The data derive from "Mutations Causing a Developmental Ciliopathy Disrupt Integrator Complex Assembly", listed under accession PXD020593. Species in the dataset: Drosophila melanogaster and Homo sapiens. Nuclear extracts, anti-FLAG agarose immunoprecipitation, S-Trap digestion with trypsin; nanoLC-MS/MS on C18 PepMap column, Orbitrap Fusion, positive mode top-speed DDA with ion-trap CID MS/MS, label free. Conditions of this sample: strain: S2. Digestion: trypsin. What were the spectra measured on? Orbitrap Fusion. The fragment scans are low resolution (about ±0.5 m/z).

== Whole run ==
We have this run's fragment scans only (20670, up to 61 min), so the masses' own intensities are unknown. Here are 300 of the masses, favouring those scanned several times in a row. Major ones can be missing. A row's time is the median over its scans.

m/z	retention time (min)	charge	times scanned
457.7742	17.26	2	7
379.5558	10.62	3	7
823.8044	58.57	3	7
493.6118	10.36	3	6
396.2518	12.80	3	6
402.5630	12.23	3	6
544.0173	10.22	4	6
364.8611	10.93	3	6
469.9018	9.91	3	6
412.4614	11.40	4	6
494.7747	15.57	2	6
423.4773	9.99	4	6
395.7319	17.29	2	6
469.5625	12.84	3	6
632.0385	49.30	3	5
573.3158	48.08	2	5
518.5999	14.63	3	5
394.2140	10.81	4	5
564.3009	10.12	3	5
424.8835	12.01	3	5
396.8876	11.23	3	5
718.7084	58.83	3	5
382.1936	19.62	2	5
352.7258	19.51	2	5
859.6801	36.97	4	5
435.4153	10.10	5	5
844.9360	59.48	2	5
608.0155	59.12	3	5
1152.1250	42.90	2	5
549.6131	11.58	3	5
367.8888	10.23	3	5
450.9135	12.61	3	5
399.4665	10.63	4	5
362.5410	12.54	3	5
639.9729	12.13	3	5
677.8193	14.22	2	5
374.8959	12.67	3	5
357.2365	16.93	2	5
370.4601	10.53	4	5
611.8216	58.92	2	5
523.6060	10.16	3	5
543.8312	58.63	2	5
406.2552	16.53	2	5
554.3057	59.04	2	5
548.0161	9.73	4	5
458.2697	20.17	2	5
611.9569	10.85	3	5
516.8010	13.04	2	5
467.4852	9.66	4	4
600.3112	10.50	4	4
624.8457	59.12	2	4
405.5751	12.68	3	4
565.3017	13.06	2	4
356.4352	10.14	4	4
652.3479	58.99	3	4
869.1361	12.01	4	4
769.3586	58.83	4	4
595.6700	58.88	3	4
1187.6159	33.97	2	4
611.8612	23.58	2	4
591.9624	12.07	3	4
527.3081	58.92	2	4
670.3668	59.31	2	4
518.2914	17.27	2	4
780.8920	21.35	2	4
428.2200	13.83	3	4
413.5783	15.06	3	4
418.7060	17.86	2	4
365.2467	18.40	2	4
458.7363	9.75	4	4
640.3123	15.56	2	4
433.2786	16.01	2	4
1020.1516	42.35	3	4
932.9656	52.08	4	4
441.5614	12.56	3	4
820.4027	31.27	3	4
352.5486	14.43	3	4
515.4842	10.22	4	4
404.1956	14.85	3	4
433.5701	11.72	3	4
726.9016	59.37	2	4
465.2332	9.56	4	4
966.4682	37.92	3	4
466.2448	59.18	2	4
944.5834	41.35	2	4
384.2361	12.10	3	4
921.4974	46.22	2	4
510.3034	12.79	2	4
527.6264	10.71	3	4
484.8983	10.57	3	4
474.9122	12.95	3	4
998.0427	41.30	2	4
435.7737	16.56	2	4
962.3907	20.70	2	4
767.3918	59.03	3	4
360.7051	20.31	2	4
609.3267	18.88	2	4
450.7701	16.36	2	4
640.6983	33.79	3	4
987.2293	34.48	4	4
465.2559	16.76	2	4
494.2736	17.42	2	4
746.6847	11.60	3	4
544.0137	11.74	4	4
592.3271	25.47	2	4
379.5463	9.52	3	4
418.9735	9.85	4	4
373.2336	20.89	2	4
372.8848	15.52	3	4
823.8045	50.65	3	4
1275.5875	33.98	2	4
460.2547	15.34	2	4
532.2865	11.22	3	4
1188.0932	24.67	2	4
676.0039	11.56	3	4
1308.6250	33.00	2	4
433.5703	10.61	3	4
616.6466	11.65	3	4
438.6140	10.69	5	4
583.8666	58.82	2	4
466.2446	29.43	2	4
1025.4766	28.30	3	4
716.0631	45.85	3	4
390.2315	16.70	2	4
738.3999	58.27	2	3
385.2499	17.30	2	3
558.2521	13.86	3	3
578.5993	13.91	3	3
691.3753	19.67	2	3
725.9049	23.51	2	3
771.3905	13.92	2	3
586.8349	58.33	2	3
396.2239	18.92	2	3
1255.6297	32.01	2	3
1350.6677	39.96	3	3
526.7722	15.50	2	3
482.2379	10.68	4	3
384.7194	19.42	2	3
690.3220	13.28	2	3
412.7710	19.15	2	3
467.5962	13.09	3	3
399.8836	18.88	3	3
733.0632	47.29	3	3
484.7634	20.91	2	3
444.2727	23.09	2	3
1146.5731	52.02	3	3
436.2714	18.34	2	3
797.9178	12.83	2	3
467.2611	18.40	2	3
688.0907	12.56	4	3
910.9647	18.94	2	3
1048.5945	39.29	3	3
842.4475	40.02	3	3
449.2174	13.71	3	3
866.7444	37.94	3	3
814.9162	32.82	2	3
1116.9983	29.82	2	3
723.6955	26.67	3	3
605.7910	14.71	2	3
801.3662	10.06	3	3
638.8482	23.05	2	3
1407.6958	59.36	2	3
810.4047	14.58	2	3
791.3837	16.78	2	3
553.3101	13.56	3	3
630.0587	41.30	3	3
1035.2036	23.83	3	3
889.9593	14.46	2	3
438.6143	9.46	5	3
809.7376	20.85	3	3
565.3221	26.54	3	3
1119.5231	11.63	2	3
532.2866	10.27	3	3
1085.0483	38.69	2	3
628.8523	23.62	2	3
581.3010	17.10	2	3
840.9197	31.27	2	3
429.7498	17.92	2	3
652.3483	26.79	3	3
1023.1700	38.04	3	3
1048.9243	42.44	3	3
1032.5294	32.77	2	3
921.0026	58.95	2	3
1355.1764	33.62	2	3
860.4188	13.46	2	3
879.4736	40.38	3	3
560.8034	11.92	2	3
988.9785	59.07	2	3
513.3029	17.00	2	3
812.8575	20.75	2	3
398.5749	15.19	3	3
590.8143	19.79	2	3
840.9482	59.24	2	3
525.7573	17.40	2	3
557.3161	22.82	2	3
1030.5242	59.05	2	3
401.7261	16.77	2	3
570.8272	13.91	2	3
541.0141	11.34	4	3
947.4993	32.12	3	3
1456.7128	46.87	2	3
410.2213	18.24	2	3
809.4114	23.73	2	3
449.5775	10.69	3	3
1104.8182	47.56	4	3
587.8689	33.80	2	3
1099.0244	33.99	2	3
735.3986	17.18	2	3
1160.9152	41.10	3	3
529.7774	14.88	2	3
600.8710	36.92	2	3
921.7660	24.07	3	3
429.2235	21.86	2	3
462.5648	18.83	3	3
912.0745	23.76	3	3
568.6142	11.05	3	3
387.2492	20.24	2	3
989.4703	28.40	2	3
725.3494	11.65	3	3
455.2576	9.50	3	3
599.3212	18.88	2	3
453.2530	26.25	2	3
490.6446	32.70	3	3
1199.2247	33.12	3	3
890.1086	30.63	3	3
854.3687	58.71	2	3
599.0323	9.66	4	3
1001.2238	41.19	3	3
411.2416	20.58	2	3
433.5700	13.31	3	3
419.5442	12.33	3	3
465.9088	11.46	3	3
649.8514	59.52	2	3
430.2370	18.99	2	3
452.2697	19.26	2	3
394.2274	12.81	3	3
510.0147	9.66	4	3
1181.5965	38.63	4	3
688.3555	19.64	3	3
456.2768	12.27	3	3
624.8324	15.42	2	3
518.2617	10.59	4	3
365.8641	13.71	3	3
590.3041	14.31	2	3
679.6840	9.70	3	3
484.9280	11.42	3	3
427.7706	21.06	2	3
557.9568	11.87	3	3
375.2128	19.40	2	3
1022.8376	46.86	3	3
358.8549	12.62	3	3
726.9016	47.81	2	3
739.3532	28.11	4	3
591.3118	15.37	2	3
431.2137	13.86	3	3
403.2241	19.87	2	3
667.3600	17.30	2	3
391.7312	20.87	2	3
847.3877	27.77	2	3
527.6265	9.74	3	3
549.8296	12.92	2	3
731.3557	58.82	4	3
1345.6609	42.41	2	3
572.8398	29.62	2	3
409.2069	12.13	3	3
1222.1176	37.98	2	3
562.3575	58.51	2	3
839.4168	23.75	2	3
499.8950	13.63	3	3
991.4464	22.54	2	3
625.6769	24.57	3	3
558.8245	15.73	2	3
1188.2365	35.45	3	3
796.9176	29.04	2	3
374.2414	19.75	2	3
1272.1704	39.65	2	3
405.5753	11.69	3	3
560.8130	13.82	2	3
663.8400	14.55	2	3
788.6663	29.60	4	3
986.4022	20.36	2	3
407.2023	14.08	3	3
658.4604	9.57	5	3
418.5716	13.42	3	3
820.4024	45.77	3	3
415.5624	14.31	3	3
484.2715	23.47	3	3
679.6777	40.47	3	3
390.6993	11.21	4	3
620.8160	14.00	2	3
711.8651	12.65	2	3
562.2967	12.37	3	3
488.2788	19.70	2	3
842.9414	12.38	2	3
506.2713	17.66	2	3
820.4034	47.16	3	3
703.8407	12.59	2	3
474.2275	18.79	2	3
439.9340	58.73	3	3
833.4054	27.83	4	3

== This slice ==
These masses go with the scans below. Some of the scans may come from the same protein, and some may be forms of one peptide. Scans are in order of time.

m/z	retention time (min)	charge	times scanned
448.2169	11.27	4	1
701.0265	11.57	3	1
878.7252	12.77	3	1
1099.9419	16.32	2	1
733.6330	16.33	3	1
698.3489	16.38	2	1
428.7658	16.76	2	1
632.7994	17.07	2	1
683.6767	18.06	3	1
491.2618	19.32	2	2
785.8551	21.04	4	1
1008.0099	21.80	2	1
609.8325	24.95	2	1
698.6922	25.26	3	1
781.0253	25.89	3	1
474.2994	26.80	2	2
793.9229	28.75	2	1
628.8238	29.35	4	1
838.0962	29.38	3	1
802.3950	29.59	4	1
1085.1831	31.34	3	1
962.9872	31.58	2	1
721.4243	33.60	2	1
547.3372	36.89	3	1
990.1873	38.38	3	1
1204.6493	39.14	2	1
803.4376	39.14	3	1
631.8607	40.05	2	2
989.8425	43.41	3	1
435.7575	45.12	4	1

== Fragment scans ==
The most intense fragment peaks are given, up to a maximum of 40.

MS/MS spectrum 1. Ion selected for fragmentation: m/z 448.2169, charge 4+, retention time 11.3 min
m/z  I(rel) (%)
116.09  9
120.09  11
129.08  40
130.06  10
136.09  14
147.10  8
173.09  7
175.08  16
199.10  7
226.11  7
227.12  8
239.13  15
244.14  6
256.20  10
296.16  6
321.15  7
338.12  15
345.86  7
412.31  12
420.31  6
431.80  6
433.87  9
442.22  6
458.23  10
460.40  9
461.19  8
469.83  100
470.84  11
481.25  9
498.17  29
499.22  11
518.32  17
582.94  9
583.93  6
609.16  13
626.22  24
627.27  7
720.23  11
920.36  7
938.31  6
Marked peaks: {"175.08": "y1+ +R", "338.12": "y2+ +Y", "498.17": "y3+ +C(cam)", "626.22": "y4+ +Q", "256.20": "b2+ +VR", "129.08": "b2++", "481.25": "b4+ +PK", "412.31": "b8++", "938.31": "b9+ +D", "469.83": "b9++", "518.32": "b10++ +P", "582.94": "b11++ +E", "321.15": "y2-NH3+", "609.16": "y4-NH3+", "239.13": "b2-NH3+", "920.36": "b9-H2O+", "136.09": "imm Y", "499.22": "y3+ isotope", "627.27": "y4+ isotope"}
First choice: VRPKPGMGDPEQC(cam)YR
Confidence: very strong, 99%
Other candidates: none
Protein: RNA-binding protein lark (lark, Q94901)

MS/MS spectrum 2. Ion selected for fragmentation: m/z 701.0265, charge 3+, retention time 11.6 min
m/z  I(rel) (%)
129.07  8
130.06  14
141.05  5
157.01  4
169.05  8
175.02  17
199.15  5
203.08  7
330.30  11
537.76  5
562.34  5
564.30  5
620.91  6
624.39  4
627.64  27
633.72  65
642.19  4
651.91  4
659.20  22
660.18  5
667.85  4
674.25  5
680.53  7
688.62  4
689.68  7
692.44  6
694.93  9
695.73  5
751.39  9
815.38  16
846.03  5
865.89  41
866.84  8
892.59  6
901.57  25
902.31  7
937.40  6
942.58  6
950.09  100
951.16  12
Marked peaks: {"175.02": "y1+ +R", "659.20": "y6+", "330.30": "y6++", "751.39": "y14++", "815.38": "y15++ +Q", "865.89": "y16++ +T", "901.57": "y17++ +A", "950.09": "y18++ +P", "633.72": "y18+++", "203.08": "b2+ +TT", "157.01": "y1-H2O+", "627.64": "y18-H2O+++", "660.18": "y6+ isotope"}
First choice: TTPATQNSRPSSTIPQSTAR
Confidence: strong, 90%
Other candidates: none
Protein: Katanin p60 ATPase-containing subunit A1 (Kat60, A0A0B4KFL3)

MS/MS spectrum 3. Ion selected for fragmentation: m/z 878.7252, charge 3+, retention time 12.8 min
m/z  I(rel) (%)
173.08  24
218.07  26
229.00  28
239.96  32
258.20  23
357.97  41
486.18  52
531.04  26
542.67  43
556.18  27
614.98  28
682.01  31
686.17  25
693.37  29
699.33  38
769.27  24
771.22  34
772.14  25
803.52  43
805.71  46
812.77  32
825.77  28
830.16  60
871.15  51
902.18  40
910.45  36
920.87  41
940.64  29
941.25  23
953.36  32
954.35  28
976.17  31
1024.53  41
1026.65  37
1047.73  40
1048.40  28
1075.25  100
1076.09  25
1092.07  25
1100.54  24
Marked peaks: {"218.07": "y2+ +AK", "1048.40": "y10+", "682.01": "y13++ +DKA", "825.77": "y16++ +DAT", "940.64": "y18++ +TE", "976.17": "y19++ +A", "1026.65": "y20++ +T", "1075.25": "y21++ +P", "229.00": "b2+ +VE", "357.97": "b3+ +E", "486.18": "b4+ +Q", "1100.54": "b10+"}
First choice: VEEQPTATEDATDKAQATGNDEDAK
Confidence: very strong, 99%
Other candidates: none
Protein: ATP-dependent helicase brm (brm, P25439)

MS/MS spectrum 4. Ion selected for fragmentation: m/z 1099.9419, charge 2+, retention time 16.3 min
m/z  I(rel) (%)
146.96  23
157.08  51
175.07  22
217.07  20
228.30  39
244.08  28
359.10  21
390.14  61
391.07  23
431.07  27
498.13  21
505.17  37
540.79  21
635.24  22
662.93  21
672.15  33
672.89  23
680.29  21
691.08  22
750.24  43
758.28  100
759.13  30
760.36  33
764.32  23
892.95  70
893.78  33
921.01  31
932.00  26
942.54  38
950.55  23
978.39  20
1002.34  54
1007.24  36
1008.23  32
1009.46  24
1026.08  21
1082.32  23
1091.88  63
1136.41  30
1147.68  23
Marked peaks: {"175.07": "y1+ +R", "390.14": "y3+ +SK", "505.17": "y4+ +D", "1007.24": "y8+", "1136.41": "y9+ +E", "764.32": "y12++ +FDE", "892.95": "y15++ +GAE", "950.55": "y16++ +D", "672.15": "b7+", "157.08": "a2+", "1091.88": "p-NH3++", "391.07": "y3+ isotope"}
First choice: AIDDGAEFDEEEEEDDSKR
Confidence: very strong, 99%
Other candidates: none
Protein: ATP-dependent helicase brm (brm, P25439)

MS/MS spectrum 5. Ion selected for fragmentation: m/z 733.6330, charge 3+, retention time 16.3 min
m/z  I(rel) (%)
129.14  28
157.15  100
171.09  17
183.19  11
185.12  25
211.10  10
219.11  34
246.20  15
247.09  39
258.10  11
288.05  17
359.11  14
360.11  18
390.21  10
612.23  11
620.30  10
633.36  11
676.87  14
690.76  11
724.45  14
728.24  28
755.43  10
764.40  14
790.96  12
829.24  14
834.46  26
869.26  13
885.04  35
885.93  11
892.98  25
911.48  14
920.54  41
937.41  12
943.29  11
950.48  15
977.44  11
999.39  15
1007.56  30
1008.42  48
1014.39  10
The same neutral mass as scan 4, at another charge and at about the same time. Recurring here: that scan's y3+, y8+, y12++, y15++ and y16++.
Marked peaks: {"390.21": "y3+ +SKR", "620.30": "y5+ +DD", "1007.56": "y8+ +EEE", "633.36": "y10++ +EE", "690.76": "y11++ +D", "764.40": "y12++ +F", "829.24": "y13++ +E", "892.98": "y15++ +GA", "950.48": "y16++ +D", "185.12": "b2+ +AI", "755.43": "y12-H2O++", "157.15": "a2+ or y1-H2O+"}
First choice: AIDDGAEFDEEEEEDDSKR
Confidence: very strong, 99%
Other candidates: none
Protein: ATP-dependent helicase brm (brm, P25439)

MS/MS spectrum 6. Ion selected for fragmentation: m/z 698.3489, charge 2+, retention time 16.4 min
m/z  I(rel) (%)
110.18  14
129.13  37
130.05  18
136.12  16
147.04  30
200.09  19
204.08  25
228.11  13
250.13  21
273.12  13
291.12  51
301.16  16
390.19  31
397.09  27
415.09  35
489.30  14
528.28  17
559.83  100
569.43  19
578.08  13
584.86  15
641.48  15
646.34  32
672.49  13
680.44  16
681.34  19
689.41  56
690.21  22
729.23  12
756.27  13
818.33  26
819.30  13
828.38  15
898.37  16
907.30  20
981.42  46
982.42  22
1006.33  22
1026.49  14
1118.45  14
Marked peaks: {"147.04": "y1+ +K", "204.08": "y2+ +G", "291.12": "y3+ +S", "390.19": "y4+ +V", "489.30": "y5+ +V", "818.33": "y8+ +ESL", "981.42": "y9+ +Y", "1118.45": "y10+ +H", "559.83": "y10++", "641.48": "y11++ +Y", "415.09": "b3+ +NYH", "578.08": "b4+ +Y", "907.30": "b7+ +ESL", "1006.33": "b8+ +V", "129.13": "y1-H2O+", "273.12": "y3-H2O+", "397.09": "b3-H2O+", "250.13": "a2+", "136.12": "imm Y", "819.30": "y8+ isotope", "982.42": "y9+ isotope"}
First choice: NYHYESLVVSGK
Confidence: very strong, 99%
Other candidates: none
Protein: CG15717-PA (Dmel\CG15717, Q9VYG8)

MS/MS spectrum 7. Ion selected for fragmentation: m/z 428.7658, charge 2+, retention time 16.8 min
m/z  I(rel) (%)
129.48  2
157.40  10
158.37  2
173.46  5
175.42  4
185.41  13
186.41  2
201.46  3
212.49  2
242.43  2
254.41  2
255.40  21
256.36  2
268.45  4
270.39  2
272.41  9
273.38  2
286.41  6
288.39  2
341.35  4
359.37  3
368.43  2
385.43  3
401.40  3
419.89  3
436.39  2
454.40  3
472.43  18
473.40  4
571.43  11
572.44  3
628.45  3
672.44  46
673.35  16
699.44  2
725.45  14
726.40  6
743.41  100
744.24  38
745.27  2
Marked peaks: {"175.42": "y1+ +R", "288.39": "y2+ +I", "401.40": "y3+ +L", "472.43": "y4+ +A", "201.46": "b2+ +AE", "272.41": "b3+ +A", "385.43": "b4+ +I", "157.40": "y1-H2O+", "270.39": "y2-H2O+", "254.41": "b3-H2O+", "255.40": "b3-NH3+", "173.46": "a2+", "473.40": "y4+ isotope"}
First choice: AEAIALIR
Confidence: very weak, 20%
Other candidates: ILASSPLR (very weak, 20%); IALSSPLR (very weak, 15%); something else (weak, 45%)

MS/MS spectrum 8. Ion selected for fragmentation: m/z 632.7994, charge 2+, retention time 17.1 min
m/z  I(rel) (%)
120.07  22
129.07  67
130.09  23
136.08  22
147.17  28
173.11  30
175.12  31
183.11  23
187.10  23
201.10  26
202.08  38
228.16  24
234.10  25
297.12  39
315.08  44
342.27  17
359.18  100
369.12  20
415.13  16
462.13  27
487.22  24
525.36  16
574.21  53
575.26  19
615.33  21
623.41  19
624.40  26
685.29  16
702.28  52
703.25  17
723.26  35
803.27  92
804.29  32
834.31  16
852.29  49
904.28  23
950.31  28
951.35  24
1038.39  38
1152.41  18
Marked peaks: {"175.12": "y1+ +R", "359.18": "y3+ +PS", "487.22": "y4+ +Q", "574.21": "y5+ +S", "702.28": "y6+ +Q", "803.27": "y7+ +T", "950.31": "y8+ +F", "201.10": "b2+ +(ac)-AS", "315.08": "b3+ +N", "462.13": "b4+ +F", "685.29": "y6-NH3+", "183.11": "b2-H2O+", "297.12": "b3-H2O+", "173.11": "a2+", "120.07": "imm F", "575.26": "y5+ isotope", "703.25": "y6+ isotope", "804.29": "y7+ isotope"}
First choice: (ac)-ASNFTQSQPSR
Confidence: very strong, 99%
Other candidates: none
Protein: CG15717-PA (Dmel\CG15717, Q9VYG8)

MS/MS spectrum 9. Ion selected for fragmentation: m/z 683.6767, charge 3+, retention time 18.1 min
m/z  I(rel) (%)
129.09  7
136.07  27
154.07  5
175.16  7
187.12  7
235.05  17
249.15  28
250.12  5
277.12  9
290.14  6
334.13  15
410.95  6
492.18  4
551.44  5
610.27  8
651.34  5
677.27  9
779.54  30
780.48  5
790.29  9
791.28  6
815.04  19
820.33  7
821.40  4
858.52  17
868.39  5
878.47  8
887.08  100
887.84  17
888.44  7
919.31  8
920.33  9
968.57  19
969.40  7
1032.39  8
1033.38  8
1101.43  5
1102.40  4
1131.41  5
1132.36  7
Marked peaks: {"175.16": "y1+ +R", "610.27": "y6+", "820.33": "y8+ +PL", "1101.43": "y11+ +PPS", "551.44": "y11++", "779.54": "y16++", "815.04": "y17++ +A", "858.52": "y18++ +S", "887.08": "y19++ +G", "968.57": "y20++ +Y", "277.12": "b2+ +LY", "334.13": "b3+ +G", "492.18": "b5+ +SA", "790.29": "b17-H2O++", "249.15": "a2+", "136.07": "imm Y", "821.40": "y8+ isotope", "1102.40": "y11+ isotope"}
First choice: LYGSAGGGREPPSPLSAGGYR
Confidence: strong, 90%
Other candidates: none
Protein: RNA-binding protein lark (lark, Q94901)

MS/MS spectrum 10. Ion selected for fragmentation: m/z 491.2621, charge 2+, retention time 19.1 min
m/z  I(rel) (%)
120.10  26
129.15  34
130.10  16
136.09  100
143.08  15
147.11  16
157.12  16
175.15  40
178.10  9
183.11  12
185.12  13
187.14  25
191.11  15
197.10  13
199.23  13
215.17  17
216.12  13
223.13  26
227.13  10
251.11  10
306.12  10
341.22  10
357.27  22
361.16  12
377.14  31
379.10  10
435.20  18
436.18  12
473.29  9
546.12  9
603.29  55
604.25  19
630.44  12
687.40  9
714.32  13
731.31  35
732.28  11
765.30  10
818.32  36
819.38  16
Marked peaks: {"175.15": "y1+ +R", "306.12": "y2+ +M", "377.14": "y3+ +A", "603.29": "y5+ +LL", "731.31": "y6+ +Q", "818.32": "y7+ +S", "251.11": "b2+ +YS", "379.10": "b3+ +Q", "157.12": "y1-H2O+", "473.29": "y4-NH3+", "714.32": "y6-NH3+", "361.16": "b3-H2O+", "223.13": "a2+", "604.25": "y5+ isotope", "732.28": "y6+ isotope", "819.38": "y7+ isotope"}
First choice: YSQLLAMR
Confidence: strong, 95%
Other candidates: none
Protein: ATP-dependent helicase brm (brm, P25439)

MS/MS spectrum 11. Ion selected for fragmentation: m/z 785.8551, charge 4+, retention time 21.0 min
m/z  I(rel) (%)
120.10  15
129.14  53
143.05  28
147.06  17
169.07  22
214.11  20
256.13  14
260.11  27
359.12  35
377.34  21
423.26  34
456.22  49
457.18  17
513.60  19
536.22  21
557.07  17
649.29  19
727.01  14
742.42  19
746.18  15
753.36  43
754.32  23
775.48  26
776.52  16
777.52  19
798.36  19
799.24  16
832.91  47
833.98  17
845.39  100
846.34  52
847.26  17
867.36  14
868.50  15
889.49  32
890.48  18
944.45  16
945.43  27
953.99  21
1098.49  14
Marked peaks: {"536.22": "y4+", "649.29": "y5+ +L", "845.39": "y7+ +PV", "423.26": "y7++", "944.45": "y8+ +V", "889.49": "y15++", "953.99": "y16++ +E", "143.05": "b2+ +AA", "214.11": "b3+ +A", "775.48": "y13++ or y20+++", "832.91": "y22+++ or y14++", "1098.49": "b22++ or y19++", "120.10": "imm F", "846.34": "y7+ isotope"}
First choice: AAASGGDNTAENSSELDDNNDFVPVLSHHR selected as M+1
Confidence: strong, 90%
Other candidates: none
Protein: La-related protein 1 (larp, Q9VAW5)

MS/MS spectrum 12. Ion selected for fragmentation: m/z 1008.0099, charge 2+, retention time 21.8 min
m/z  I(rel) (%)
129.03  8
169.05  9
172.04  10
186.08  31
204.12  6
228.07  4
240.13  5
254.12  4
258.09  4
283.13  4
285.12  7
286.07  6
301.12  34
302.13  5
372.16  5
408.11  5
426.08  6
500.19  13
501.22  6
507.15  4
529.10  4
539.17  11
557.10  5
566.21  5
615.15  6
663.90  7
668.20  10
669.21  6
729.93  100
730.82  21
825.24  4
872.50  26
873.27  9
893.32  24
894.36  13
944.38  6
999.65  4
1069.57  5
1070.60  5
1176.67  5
Marked peaks: {"668.20": "y7+", "893.32": "y9+ +PQ", "729.93": "y15++", "872.50": "y18++ +PGM", "426.08": "b5+", "557.10": "b6+ +M", "285.12": "y2-H2O+", "254.12": "b3-H2O+", "408.11": "b5-H2O+", "539.17": "b6-H2O+", "529.10": "a6+", "894.36": "y9+ isotope"}
First choice: GTLPGMPPGSQVPQPGGGPQR
Confidence: strong, 90%
Other candidates: none
Protein: ATP-dependent helicase brm (brm, P25439)

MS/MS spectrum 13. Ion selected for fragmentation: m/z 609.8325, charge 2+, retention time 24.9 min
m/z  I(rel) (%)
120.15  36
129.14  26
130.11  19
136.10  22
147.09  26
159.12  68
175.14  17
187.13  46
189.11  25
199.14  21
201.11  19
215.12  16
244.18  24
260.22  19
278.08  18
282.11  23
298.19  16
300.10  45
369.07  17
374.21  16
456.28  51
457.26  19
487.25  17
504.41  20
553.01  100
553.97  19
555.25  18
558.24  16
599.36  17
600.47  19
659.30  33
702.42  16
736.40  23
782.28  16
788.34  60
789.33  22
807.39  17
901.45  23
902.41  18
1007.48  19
Marked peaks: {"147.09": "y1+ +K", "260.22": "y2+ +I", "374.21": "y3+ +N", "487.25": "y4+ +L", "558.24": "y5+ +A", "659.30": "y6+ +T", "788.34": "y7+ +E", "901.45": "y8+ +L", "199.14": "b2-H2O+", "300.10": "b3-H2O+", "189.11": "a2+", "789.33": "y7+ isotope"}
First choice: DTTLETALNIK
Confidence: very strong, 99%
Other candidates: none
Protein: ATP-dependent helicase brm (brm, P25439)

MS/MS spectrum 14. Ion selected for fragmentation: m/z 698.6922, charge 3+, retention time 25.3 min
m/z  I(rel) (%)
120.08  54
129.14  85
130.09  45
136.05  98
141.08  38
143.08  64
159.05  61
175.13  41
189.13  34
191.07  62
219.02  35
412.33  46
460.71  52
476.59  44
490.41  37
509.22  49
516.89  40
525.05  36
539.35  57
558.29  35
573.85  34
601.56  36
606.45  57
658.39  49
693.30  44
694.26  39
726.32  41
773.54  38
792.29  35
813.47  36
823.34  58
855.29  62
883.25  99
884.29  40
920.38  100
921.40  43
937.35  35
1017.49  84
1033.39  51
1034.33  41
Marked peaks: {"175.13": "y1+ +R", "726.32": "y6+", "823.34": "y7+ +P", "412.33": "y7++", "920.38": "y8+ +P", "1017.49": "y9+ +P", "509.22": "y9++", "558.29": "y10++ +P", "606.45": "y11++ +P", "883.25": "b7+", "539.35": "b9++ +PP", "120.08": "imm F", "136.05": "imm Y", "884.29": "b7+ isotope", "921.40": "y8+ isotope"}
First choice: MYGRDPYPPPPPPPPFLR
Confidence: strong, 90%
Other candidates: none
Protein: RNA-binding protein lark (lark, Q94901)

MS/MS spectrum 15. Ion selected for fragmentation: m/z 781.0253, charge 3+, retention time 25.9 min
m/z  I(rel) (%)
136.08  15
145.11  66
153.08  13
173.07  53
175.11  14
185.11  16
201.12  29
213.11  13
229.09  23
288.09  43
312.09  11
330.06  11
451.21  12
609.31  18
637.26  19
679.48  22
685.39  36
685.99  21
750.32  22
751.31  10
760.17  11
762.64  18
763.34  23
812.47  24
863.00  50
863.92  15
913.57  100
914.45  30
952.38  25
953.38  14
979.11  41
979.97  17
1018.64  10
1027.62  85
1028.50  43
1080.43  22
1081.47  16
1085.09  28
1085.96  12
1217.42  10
Marked peaks: {"175.11": "y1+ +R", "288.09": "y2+ +I", "451.21": "y3+ +Y", "637.26": "y5+ +GE", "750.32": "y6+ +I", "952.38": "y8+ +SD", "1080.43": "y9+ +Q", "1217.42": "y10+ +H", "763.34": "y12++ +C(cam)F", "812.47": "y13++ +V", "863.00": "y14++ +T", "913.57": "y15++ +T", "979.11": "y16++ +M", "685.39": "y17+++ +P", "1085.09": "y18++ +D", "173.07": "b2+ +TA", "145.11": "a2+", "609.31": "y10++ or y15+++", "1018.64": "y17-H2O++ or b18-H2O++", "1027.62": "y17++ or b18++", "136.08": "imm Y", "751.31": "y6+ isotope", "953.38": "y8+ isotope", "1081.47": "y9+ isotope"}
First choice: TADPMTTVC(cam)FHQSDIGEYIR
Confidence: very strong, 99%
Other candidates: none
Protein: 60S ribosome subunit biogenesis protein NIP7 homolog (anon-WO0118547.410, Q9VC28)

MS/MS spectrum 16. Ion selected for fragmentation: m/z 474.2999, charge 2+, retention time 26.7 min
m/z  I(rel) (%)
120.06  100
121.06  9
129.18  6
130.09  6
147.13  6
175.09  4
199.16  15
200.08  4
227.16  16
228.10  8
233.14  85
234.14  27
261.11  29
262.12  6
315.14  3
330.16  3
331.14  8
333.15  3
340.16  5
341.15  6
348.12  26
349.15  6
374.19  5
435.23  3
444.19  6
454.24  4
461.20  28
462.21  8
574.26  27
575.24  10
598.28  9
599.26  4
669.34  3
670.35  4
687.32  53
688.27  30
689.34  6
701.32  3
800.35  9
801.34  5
Marked peaks: {"147.13": "y1+ +K", "348.12": "y3+ +NS", "461.20": "y4+ +L", "574.26": "y5+ +L", "687.32": "y6+ +L", "800.35": "y7+ +L", "261.11": "b2+ +FL", "374.19": "b3+ +L", "130.09": "y1-NH3+", "330.16": "y3-H2O+", "331.14": "y3-NH3+", "444.19": "y4-NH3+", "669.34": "y6-H2O+", "670.35": "y6-NH3+", "233.14": "a2+", "462.21": "y4+ isotope", "575.24": "y5+ isotope", "688.27": "y6+ isotope"}
First choice: FLLLLNSK
Confidence: very strong, 99%
Other candidates: none
Protein: RE59279p (Dmel\CG3448, Q9VSZ2)

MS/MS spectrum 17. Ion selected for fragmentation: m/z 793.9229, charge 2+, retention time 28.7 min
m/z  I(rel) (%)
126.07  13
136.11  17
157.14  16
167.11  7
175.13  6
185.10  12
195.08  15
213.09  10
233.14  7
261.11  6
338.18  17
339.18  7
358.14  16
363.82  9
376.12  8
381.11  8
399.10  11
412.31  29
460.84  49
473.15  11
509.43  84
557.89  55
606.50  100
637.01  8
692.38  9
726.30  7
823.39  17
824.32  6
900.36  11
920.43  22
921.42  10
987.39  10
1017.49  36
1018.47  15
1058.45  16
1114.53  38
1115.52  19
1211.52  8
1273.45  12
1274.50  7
Compared with scan 14, this peptide measures about 507.22 Da lighter. The peaks in common include scan 14's y6+, y7+, y7++, y8+, y9+, y9++, y10++ and y11++. Shifted by that mass: scan 14's b7+ to 376.12 (b3+ here).
Marked peaks: {"175.13": "y1+ +R", "726.30": "y6+", "823.39": "y7+ +P", "412.31": "y7++", "920.43": "y8+ +P", "460.84": "y8++", "1017.49": "y9+ +P", "509.43": "y9++", "1114.53": "y10+ +P", "557.89": "y10++", "1211.52": "y11+ +P", "606.50": "y11++", "213.09": "b2+ +DP", "376.12": "b3+ +Y", "473.15": "b4+ +P", "195.08": "b2-H2O+", "358.14": "b3-H2O+", "185.10": "a2+", "136.11": "imm Y", "824.32": "y7+ isotope", "921.42": "y8+ isotope", "1018.47": "y9+ isotope", "1115.52": "y10+ isotope"}
First choice: DPYPPPPPPPPFLR
Confidence: very strong, 99%
Other candidates: none
Protein: RNA-binding protein lark (lark, Q94901)

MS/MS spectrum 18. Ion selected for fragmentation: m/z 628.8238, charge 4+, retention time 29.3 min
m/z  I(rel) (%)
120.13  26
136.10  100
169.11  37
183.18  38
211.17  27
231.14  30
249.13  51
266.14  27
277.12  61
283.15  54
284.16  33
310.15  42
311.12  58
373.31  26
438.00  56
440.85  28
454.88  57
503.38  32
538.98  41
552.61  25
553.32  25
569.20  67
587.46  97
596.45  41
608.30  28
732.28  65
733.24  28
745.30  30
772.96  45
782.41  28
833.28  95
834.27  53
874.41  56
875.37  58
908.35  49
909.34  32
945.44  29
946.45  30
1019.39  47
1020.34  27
Marked peaks: {"310.15": "y2+ +YK", "569.20": "y4+ +C(cam)V", "732.28": "y5+ +Y", "833.28": "y6+ +T", "1019.39": "y8+ +SV", "608.30": "y10++ +PV", "277.12": "b2+ +EF", "249.13": "a2+", "782.41": "b13-H2O++ or b13-NH3++", "120.13": "imm F", "136.10": "imm Y", "733.24": "y5+ isotope", "834.27": "y6+ isotope", "1020.34": "y8+ isotope"}
First choice: EFIPLLFHHYPVSVTYC(cam)VYK
Confidence: strong, 90%
Other candidates: none
Protein: Exosome complex component RRP45 (Rrp45, Q8T4A9)

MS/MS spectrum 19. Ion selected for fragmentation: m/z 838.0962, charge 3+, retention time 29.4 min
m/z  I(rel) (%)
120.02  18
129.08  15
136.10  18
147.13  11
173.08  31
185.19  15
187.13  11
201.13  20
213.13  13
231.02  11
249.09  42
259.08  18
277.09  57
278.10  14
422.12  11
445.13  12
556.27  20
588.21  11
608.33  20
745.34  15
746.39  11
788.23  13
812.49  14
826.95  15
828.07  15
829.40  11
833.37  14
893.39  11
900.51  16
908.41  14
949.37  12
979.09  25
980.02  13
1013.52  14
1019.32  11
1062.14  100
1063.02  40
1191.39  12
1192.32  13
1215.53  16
Same neutral mass as scan 18, at another charge and at about the same time. The peaks in common include scan 18's b2+, y6+, y8+ and y10++.
Marked peaks: {"147.13": "y1+ +K", "833.37": "y6+", "1019.32": "y8+ +SV", "1215.53": "y10+ +PV", "608.33": "y10++", "826.95": "y13++ +HHY", "900.51": "y14++ +F", "1013.52": "y16++ +LL", "1062.14": "y17++ +P", "1192.32": "y19++ +FI", "277.09": "b2+ +EF", "129.08": "y1-H2O+", "259.08": "b2-H2O+", "249.09": "a2+", "120.02": "imm F", "136.10": "imm Y"}
First choice: EFIPLLFHHYPVSVTYC(cam)VYK
Confidence: very strong, 99%
Other candidates: none
Protein: Exosome complex component RRP45 (Rrp45, Q8T4A9)

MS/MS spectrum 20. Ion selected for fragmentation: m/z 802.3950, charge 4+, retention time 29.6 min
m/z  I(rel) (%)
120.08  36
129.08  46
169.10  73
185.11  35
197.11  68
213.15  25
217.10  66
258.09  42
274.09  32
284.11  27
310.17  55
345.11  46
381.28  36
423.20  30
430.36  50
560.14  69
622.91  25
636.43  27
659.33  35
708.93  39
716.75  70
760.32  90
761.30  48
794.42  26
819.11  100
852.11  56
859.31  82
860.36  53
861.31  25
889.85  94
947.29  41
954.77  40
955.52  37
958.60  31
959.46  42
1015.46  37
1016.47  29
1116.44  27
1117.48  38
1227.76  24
Marked peaks: {"423.20": "y3+ +TFR", "560.14": "y4+ +H", "659.33": "y5+ +V", "760.32": "y6+ +T", "859.31": "y7+ +V", "430.36": "y7++", "958.60": "y8+ +V", "1015.46": "y9+ +G", "1116.44": "y10+ +T", "622.91": "y12++ +GA", "708.93": "y14++ +GN(deam)", "959.46": "y18++", "1227.76": "y22++", "954.77": "y26+++", "129.08": "b2+ +AG", "258.09": "b3+ +E", "345.11": "b4+ +S", "636.43": "b7-H2O+", "120.08": "imm F", "761.30": "y6+ isotope", "860.36": "y7+ isotope", "1016.47": "y9+ isotope"}
First choice: AGESPVLVYDC(cam)VHSYLGN(deam)GATGVVTVHTFR
Confidence: strong, 85%
Other candidates: something else (very weak, 15%)
Protein: CG15717-PA (Dmel\CG15717, Q9VYG8)

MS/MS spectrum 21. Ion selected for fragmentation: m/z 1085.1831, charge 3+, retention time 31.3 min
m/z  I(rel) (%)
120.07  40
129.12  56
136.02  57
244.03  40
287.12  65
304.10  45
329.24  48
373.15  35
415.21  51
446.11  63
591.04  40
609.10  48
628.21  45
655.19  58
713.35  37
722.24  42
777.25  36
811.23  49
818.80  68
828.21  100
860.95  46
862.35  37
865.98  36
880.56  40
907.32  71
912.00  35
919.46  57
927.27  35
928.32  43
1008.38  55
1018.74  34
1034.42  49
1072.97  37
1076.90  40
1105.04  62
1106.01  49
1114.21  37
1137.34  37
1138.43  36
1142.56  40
Marked peaks: {"446.11": "y4+", "609.10": "y5+ +Y", "722.24": "y6+ +L", "907.32": "y8+ +GQ", "1008.38": "y9+ +T", "1137.34": "y10+ +E", "304.10": "b2+ +FR", "628.21": "b5+ +PNI", "1034.42": "b8+ +YQD", "655.19": "b10++ +FQ", "777.25": "b12++ +DE", "828.21": "b13++ +T", "373.15": "a3+", "120.07": "imm F", "136.02": "imm Y"}
First choice: FRPNIYQDFQDETIADYETGQLYGLEK
Confidence: very strong, 99%
Other candidates: none
Protein: La-related protein 1 (larp, Q9VAW5)

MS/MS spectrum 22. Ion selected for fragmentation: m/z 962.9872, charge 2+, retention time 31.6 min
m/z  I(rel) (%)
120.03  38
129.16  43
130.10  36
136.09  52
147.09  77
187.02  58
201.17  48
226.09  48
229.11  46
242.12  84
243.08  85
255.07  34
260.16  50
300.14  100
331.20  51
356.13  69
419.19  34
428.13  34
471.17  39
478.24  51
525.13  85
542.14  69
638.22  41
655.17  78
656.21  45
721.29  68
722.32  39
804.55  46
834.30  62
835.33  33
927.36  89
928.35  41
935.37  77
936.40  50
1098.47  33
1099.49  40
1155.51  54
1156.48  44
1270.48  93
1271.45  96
Marked peaks: {"147.09": "y1+ +K", "260.16": "y2+ +I", "331.20": "y3+ +A", "478.24": "y4+ +F", "721.29": "y6+ +NE", "834.30": "y7+ +L", "935.37": "y8+ +T", "1098.47": "y9+ +Y", "1155.51": "y10+ +G", "1270.48": "y11+ +N(deam)", "187.02": "b2+ +DA", "300.14": "b3+ +I", "428.13": "b4+ +Q", "542.14": "b5+ +N", "655.17": "b6+ +L", "242.12": "y2-H2O+", "525.13": "b5-NH3+", "638.22": "b6-NH3+", "120.03": "imm F", "136.09": "imm Y", "722.32": "y6+ isotope", "835.33": "y7+ isotope", "936.40": "y8+ isotope", "1156.48": "y10+ isotope"}
First choice: DAIQNLN(deam)GYTLNEFAIK
Confidence: moderate, 80%
Other candidates: DAIQNLNGYTLN(deam)EFAIK (very weak, 15%)
Protein: RNA-binding protein lark (lark, Q94901)

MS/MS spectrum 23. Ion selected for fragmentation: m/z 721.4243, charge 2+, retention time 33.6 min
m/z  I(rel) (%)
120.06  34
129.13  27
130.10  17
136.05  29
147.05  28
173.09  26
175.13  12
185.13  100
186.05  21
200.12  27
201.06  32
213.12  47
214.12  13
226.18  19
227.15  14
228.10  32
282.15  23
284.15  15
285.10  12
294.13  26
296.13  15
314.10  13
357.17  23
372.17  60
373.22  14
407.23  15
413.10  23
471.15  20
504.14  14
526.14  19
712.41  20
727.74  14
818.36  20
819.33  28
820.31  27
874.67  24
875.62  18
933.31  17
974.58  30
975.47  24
Marked peaks: {"147.05": "y1+ +K", "372.17": "y3+ +PQ", "471.15": "y4+ +V", "228.10": "b2+ +NL", "357.17": "b3+ +E", "504.14": "b4+ +F", "200.12": "a2+", "120.06": "imm F", "373.22": "y3+ isotope"}
First choice: NLEFLLQIVPQK
Confidence: very strong, 99%
Other candidates: none
Protein: Chromatin accessibility complex 16kD protein (Chrac-16, Q9V452)

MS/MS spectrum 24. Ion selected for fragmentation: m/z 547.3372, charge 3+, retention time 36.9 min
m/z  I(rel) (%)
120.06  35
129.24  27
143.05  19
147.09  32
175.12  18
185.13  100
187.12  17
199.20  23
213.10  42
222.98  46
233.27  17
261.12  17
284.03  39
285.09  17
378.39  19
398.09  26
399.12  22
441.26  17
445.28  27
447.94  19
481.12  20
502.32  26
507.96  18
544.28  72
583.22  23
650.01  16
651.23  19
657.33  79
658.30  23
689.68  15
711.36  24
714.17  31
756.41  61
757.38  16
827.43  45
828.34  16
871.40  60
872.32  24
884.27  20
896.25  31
Marked peaks: {"147.09": "y1+ +K", "445.28": "y4+ +NAI", "222.98": "y4++", "544.28": "y5+ +V", "657.33": "y6+ +I", "756.41": "y7+ +V", "827.43": "y8+ +A", "213.10": "b2+ +VL", "284.03": "b3+ +A", "199.20": "b4++ +L", "185.13": "a2+", "714.17": "y14++ or b7+", "658.30": "y6+ isotope", "757.38": "y7+ isotope", "828.34": "y8+ isotope"}
First choice: VLALTTDVAVIVNAIK
Confidence: very strong, 99%
Other candidates: none
Protein: La-related protein 1 (larp, Q9VAW5)

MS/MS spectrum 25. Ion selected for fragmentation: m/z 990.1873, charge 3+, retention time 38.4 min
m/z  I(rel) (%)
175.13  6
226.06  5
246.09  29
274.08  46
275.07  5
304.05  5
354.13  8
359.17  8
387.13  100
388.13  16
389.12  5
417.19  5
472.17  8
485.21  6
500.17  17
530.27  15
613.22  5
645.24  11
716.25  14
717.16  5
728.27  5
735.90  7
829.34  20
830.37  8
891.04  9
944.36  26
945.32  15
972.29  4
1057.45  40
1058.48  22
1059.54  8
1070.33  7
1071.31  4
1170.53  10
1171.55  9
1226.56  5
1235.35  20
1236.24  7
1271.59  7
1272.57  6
Marked peaks: {"175.13": "y1+ +R", "304.05": "y2+ +E", "417.19": "y3+ +L", "530.27": "y4+ +I", "645.24": "y5+ +D", "716.25": "y6+ +A", "829.34": "y7+ +L", "944.36": "y8+ +D", "1057.45": "y9+ +I", "1170.53": "y10+ +I", "1271.59": "y11+ +T", "1235.35": "y21++", "274.08": "b2+ +C(cam)L", "387.13": "b3+ +L", "500.17": "b4+ +L", "735.90": "b12++", "1070.33": "b18++", "891.04": "b15-H2O++", "246.09": "a2+", "472.17": "a4+", "388.13": "b3+ isotope", "717.16": "y6+ isotope", "830.37": "y7+ isotope", "945.32": "y8+ isotope", "1171.55": "y10+ isotope", "1272.57": "y11+ isotope"}
First choice: C(cam)LLLPQQMKDENVQTIIDLADILER
Confidence: very strong, 99%
Other candidates: none
Protein: Eukaryotic translation initiation factor 3 subunit K (eIF3k, Q9W2D9)

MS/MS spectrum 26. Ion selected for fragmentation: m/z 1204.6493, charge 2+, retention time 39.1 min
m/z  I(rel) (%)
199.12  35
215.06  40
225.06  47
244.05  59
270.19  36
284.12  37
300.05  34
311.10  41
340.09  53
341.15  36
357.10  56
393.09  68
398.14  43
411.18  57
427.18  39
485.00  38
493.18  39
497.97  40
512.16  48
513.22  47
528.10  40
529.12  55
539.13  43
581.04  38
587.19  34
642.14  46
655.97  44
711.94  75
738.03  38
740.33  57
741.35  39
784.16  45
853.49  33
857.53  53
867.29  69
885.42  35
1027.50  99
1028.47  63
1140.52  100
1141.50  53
Marked peaks: {"244.05": "y2+ +PK", "867.29": "y8+", "1027.50": "y9+ +C(cam)", "1140.52": "y10+ +I", "529.12": "b5+", "225.06": "b2-NH3+", "512.16": "b5-NH3+", "357.10": "y3+ or b3+", "1028.47": "y9+ isotope", "1141.50": "y10+ isotope"}
First choice: QIDATPADMLLVIC(cam)PNVSILPK
Confidence: strong, 90%
Other candidates: none
Protein: LD40944p (anon-WO0140519.201, Q7K4G8)

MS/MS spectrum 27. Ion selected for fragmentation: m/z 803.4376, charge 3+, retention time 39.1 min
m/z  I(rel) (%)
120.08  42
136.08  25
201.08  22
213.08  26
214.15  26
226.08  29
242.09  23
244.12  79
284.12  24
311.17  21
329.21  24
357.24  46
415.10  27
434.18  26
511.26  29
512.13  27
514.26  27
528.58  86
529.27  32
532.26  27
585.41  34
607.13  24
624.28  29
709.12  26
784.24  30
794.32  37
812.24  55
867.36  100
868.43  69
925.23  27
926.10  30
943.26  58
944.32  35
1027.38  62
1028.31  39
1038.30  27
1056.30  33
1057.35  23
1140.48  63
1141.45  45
Same neutral mass as scan 26, in a different charge state and at about the same time. Shared peaks include that scan's b5+, y2+, y8+, y9+ and y10+.
Marked peaks: {"244.12": "y2+ +PK", "357.24": "y3+ +L", "867.36": "y8+", "434.18": "y8++", "1027.38": "y9+ +C(cam)", "514.26": "y9++", "1140.48": "y10+ +I", "242.09": "b2+ +QI", "529.27": "b5+ +DAT", "812.24": "b8+ +PAD", "943.26": "b9+ +M", "1056.30": "b10+ +L", "585.41": "b11++ +L", "226.08": "y2-H2O+", "511.26": "b5-H2O+", "794.32": "b8-H2O+", "925.23": "b9-H2O+", "1038.30": "b10-H2O+", "329.21": "a3+ or y6++", "926.10": "b17++ or b9-NH3+", "868.43": "y8+ isotope", "944.32": "b9+ isotope", "1028.31": "y9+ isotope", "1057.35": "b10+ isotope", "1141.45": "y10+ isotope"}
First choice: QIDATPADMLLVIC(cam)PNVSILPK
Confidence: very strong, 99%
Other candidates: none
Protein: LD40944p (anon-WO0140519.201, Q7K4G8)

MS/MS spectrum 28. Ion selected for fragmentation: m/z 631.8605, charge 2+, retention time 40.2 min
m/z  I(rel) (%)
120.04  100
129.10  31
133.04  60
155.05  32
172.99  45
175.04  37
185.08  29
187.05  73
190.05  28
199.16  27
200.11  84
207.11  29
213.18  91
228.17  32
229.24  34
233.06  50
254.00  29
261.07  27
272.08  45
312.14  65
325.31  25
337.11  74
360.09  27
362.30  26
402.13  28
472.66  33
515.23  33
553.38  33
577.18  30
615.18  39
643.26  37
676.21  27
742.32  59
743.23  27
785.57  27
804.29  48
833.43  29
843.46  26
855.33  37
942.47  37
Marked peaks: {"133.04": "y1+ +N", "190.05": "y2+ +G", "337.11": "y3+ +F", "804.29": "y8+", "213.18": "b2+ +IV", "312.14": "b3+ +V", "185.08": "a2+", "120.04": "imm F"}
First choice: IVVFPVGTIFGN
Confidence: very strong, 99%
Other candidates: none
Protein: CG15717-PA (Dmel\CG15717, Q9VYG8)

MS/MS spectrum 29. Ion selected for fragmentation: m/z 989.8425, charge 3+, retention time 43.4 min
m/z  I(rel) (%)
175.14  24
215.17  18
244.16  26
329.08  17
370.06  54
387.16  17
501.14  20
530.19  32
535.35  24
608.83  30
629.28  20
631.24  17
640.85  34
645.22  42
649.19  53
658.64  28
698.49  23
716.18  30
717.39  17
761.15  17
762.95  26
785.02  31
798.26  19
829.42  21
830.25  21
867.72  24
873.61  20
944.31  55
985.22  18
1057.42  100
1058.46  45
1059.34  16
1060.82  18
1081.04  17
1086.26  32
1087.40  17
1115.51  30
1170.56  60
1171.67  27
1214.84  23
Marked peaks: no assignments
First choice: unassigned

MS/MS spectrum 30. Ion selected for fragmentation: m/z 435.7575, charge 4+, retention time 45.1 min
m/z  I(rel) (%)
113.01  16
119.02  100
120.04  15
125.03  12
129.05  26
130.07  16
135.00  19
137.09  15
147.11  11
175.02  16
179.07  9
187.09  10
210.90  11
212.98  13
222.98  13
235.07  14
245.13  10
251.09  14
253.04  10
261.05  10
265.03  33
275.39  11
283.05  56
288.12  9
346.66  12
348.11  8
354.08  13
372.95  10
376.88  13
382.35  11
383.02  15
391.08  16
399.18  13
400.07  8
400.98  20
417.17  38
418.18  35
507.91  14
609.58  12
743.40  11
Marked peaks: no assignments
First choice: no confident match

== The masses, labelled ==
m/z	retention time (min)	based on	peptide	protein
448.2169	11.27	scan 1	VRPKPGMGDPEQC(cam)YR	lark
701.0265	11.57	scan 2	TTPATQNSRPSSTIPQSTAR	Kat60
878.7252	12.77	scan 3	VEEQPTATEDATDKAQATGNDEDAK	brm
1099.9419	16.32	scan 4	AIDDGAEFDEEEEEDDSKR	brm
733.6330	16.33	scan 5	AIDDGAEFDEEEEEDDSKR	brm
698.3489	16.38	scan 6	NYHYESLVVSGK	CG15717-PA (Q9VYG8)
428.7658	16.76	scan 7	AEAIALIR (only a guess)	-
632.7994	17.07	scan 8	(ac)-ASNFTQSQPSR	CG15717-PA (Q9VYG8)
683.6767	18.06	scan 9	LYGSAGGGREPPSPLSAGGYR	lark
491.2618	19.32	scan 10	YSQLLAMR	brm
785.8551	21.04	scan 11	AAASGGDNTAENSSELDDNNDFVPVLSHHR selected as M+1	larp
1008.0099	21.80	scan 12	GTLPGMPPGSQVPQPGGGPQR	brm
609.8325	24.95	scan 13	DTTLETALNIK	brm
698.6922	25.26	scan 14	MYGRDPYPPPPPPPPFLR	lark
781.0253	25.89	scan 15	TADPMTTVC(cam)FHQSDIGEYIR	60S ribosome subunit biogenesis protein NIP7 homolog (Q9VC28)
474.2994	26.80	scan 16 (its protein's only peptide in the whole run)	FLLLLNSK	RE59279p (Q9VSZ2) (rests on one peptide)
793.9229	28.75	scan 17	DPYPPPPPPPPFLR	lark
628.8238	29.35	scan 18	EFIPLLFHHYPVSVTYC(cam)VYK	Rrp45
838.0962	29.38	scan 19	EFIPLLFHHYPVSVTYC(cam)VYK	Rrp45
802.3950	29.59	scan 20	AGESPVLVYDC(cam)VHSYLGN(deam)GATGVVTVHTFR	CG15717-PA (Q9VYG8)
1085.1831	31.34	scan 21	FRPNIYQDFQDETIADYETGQLYGLEK	larp
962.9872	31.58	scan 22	DAIQNLN(deam)GYTLNEFAIK (site uncertain)	lark
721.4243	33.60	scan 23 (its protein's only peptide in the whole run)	NLEFLLQIVPQK	Chrac-16 (rests on one peptide)
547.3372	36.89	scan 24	VLALTTDVAVIVNAIK	larp
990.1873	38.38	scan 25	C(cam)LLLPQQMKDENVQTIIDLADILER	eIF3k
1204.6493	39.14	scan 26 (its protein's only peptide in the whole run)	QIDATPADMLLVIC(cam)PNVSILPK	LD40944p (Q7K4G8) (rests on one peptide)
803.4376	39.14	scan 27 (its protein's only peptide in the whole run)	QIDATPADMLLVIC(cam)PNVSILPK	LD40944p (Q7K4G8) (rests on one peptide)
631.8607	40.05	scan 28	IVVFPVGTIFGN	CG15717-PA (Q9VYG8)
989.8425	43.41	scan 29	unknown	-
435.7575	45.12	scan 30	unknown	-

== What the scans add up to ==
- Scans 1, 9, 14, 17 and 22: 5 peptides of RNA-binding protein lark (lark, Q94901). These scans cover residues 55-71, 158-172, 186-206 and 209-226 of its 352 residues.
- Scans 3, 4, 5, 10, 12 and 13: 5 peptides of ATP-dependent helicase brm (brm, P25439). These scans cover residues 159-166, 358-378, 468-478, 706-730 and 1377-1395 of its 1638 residues.
- Scans 6, 8, 20 and 28: 4 peptides of CG15717-PA (Dmel\CG15717, Q9VYG8). These scans cover residues 2-12, 129-158, 227-238 and 241-252 of its 252 residues.
- Scans 11, 21 and 24: 3 peptides of La-related protein 1 (larp, Q9VAW5). These scans cover residues 99-128, 773-788 and 1423-1449 of its 1673 residues.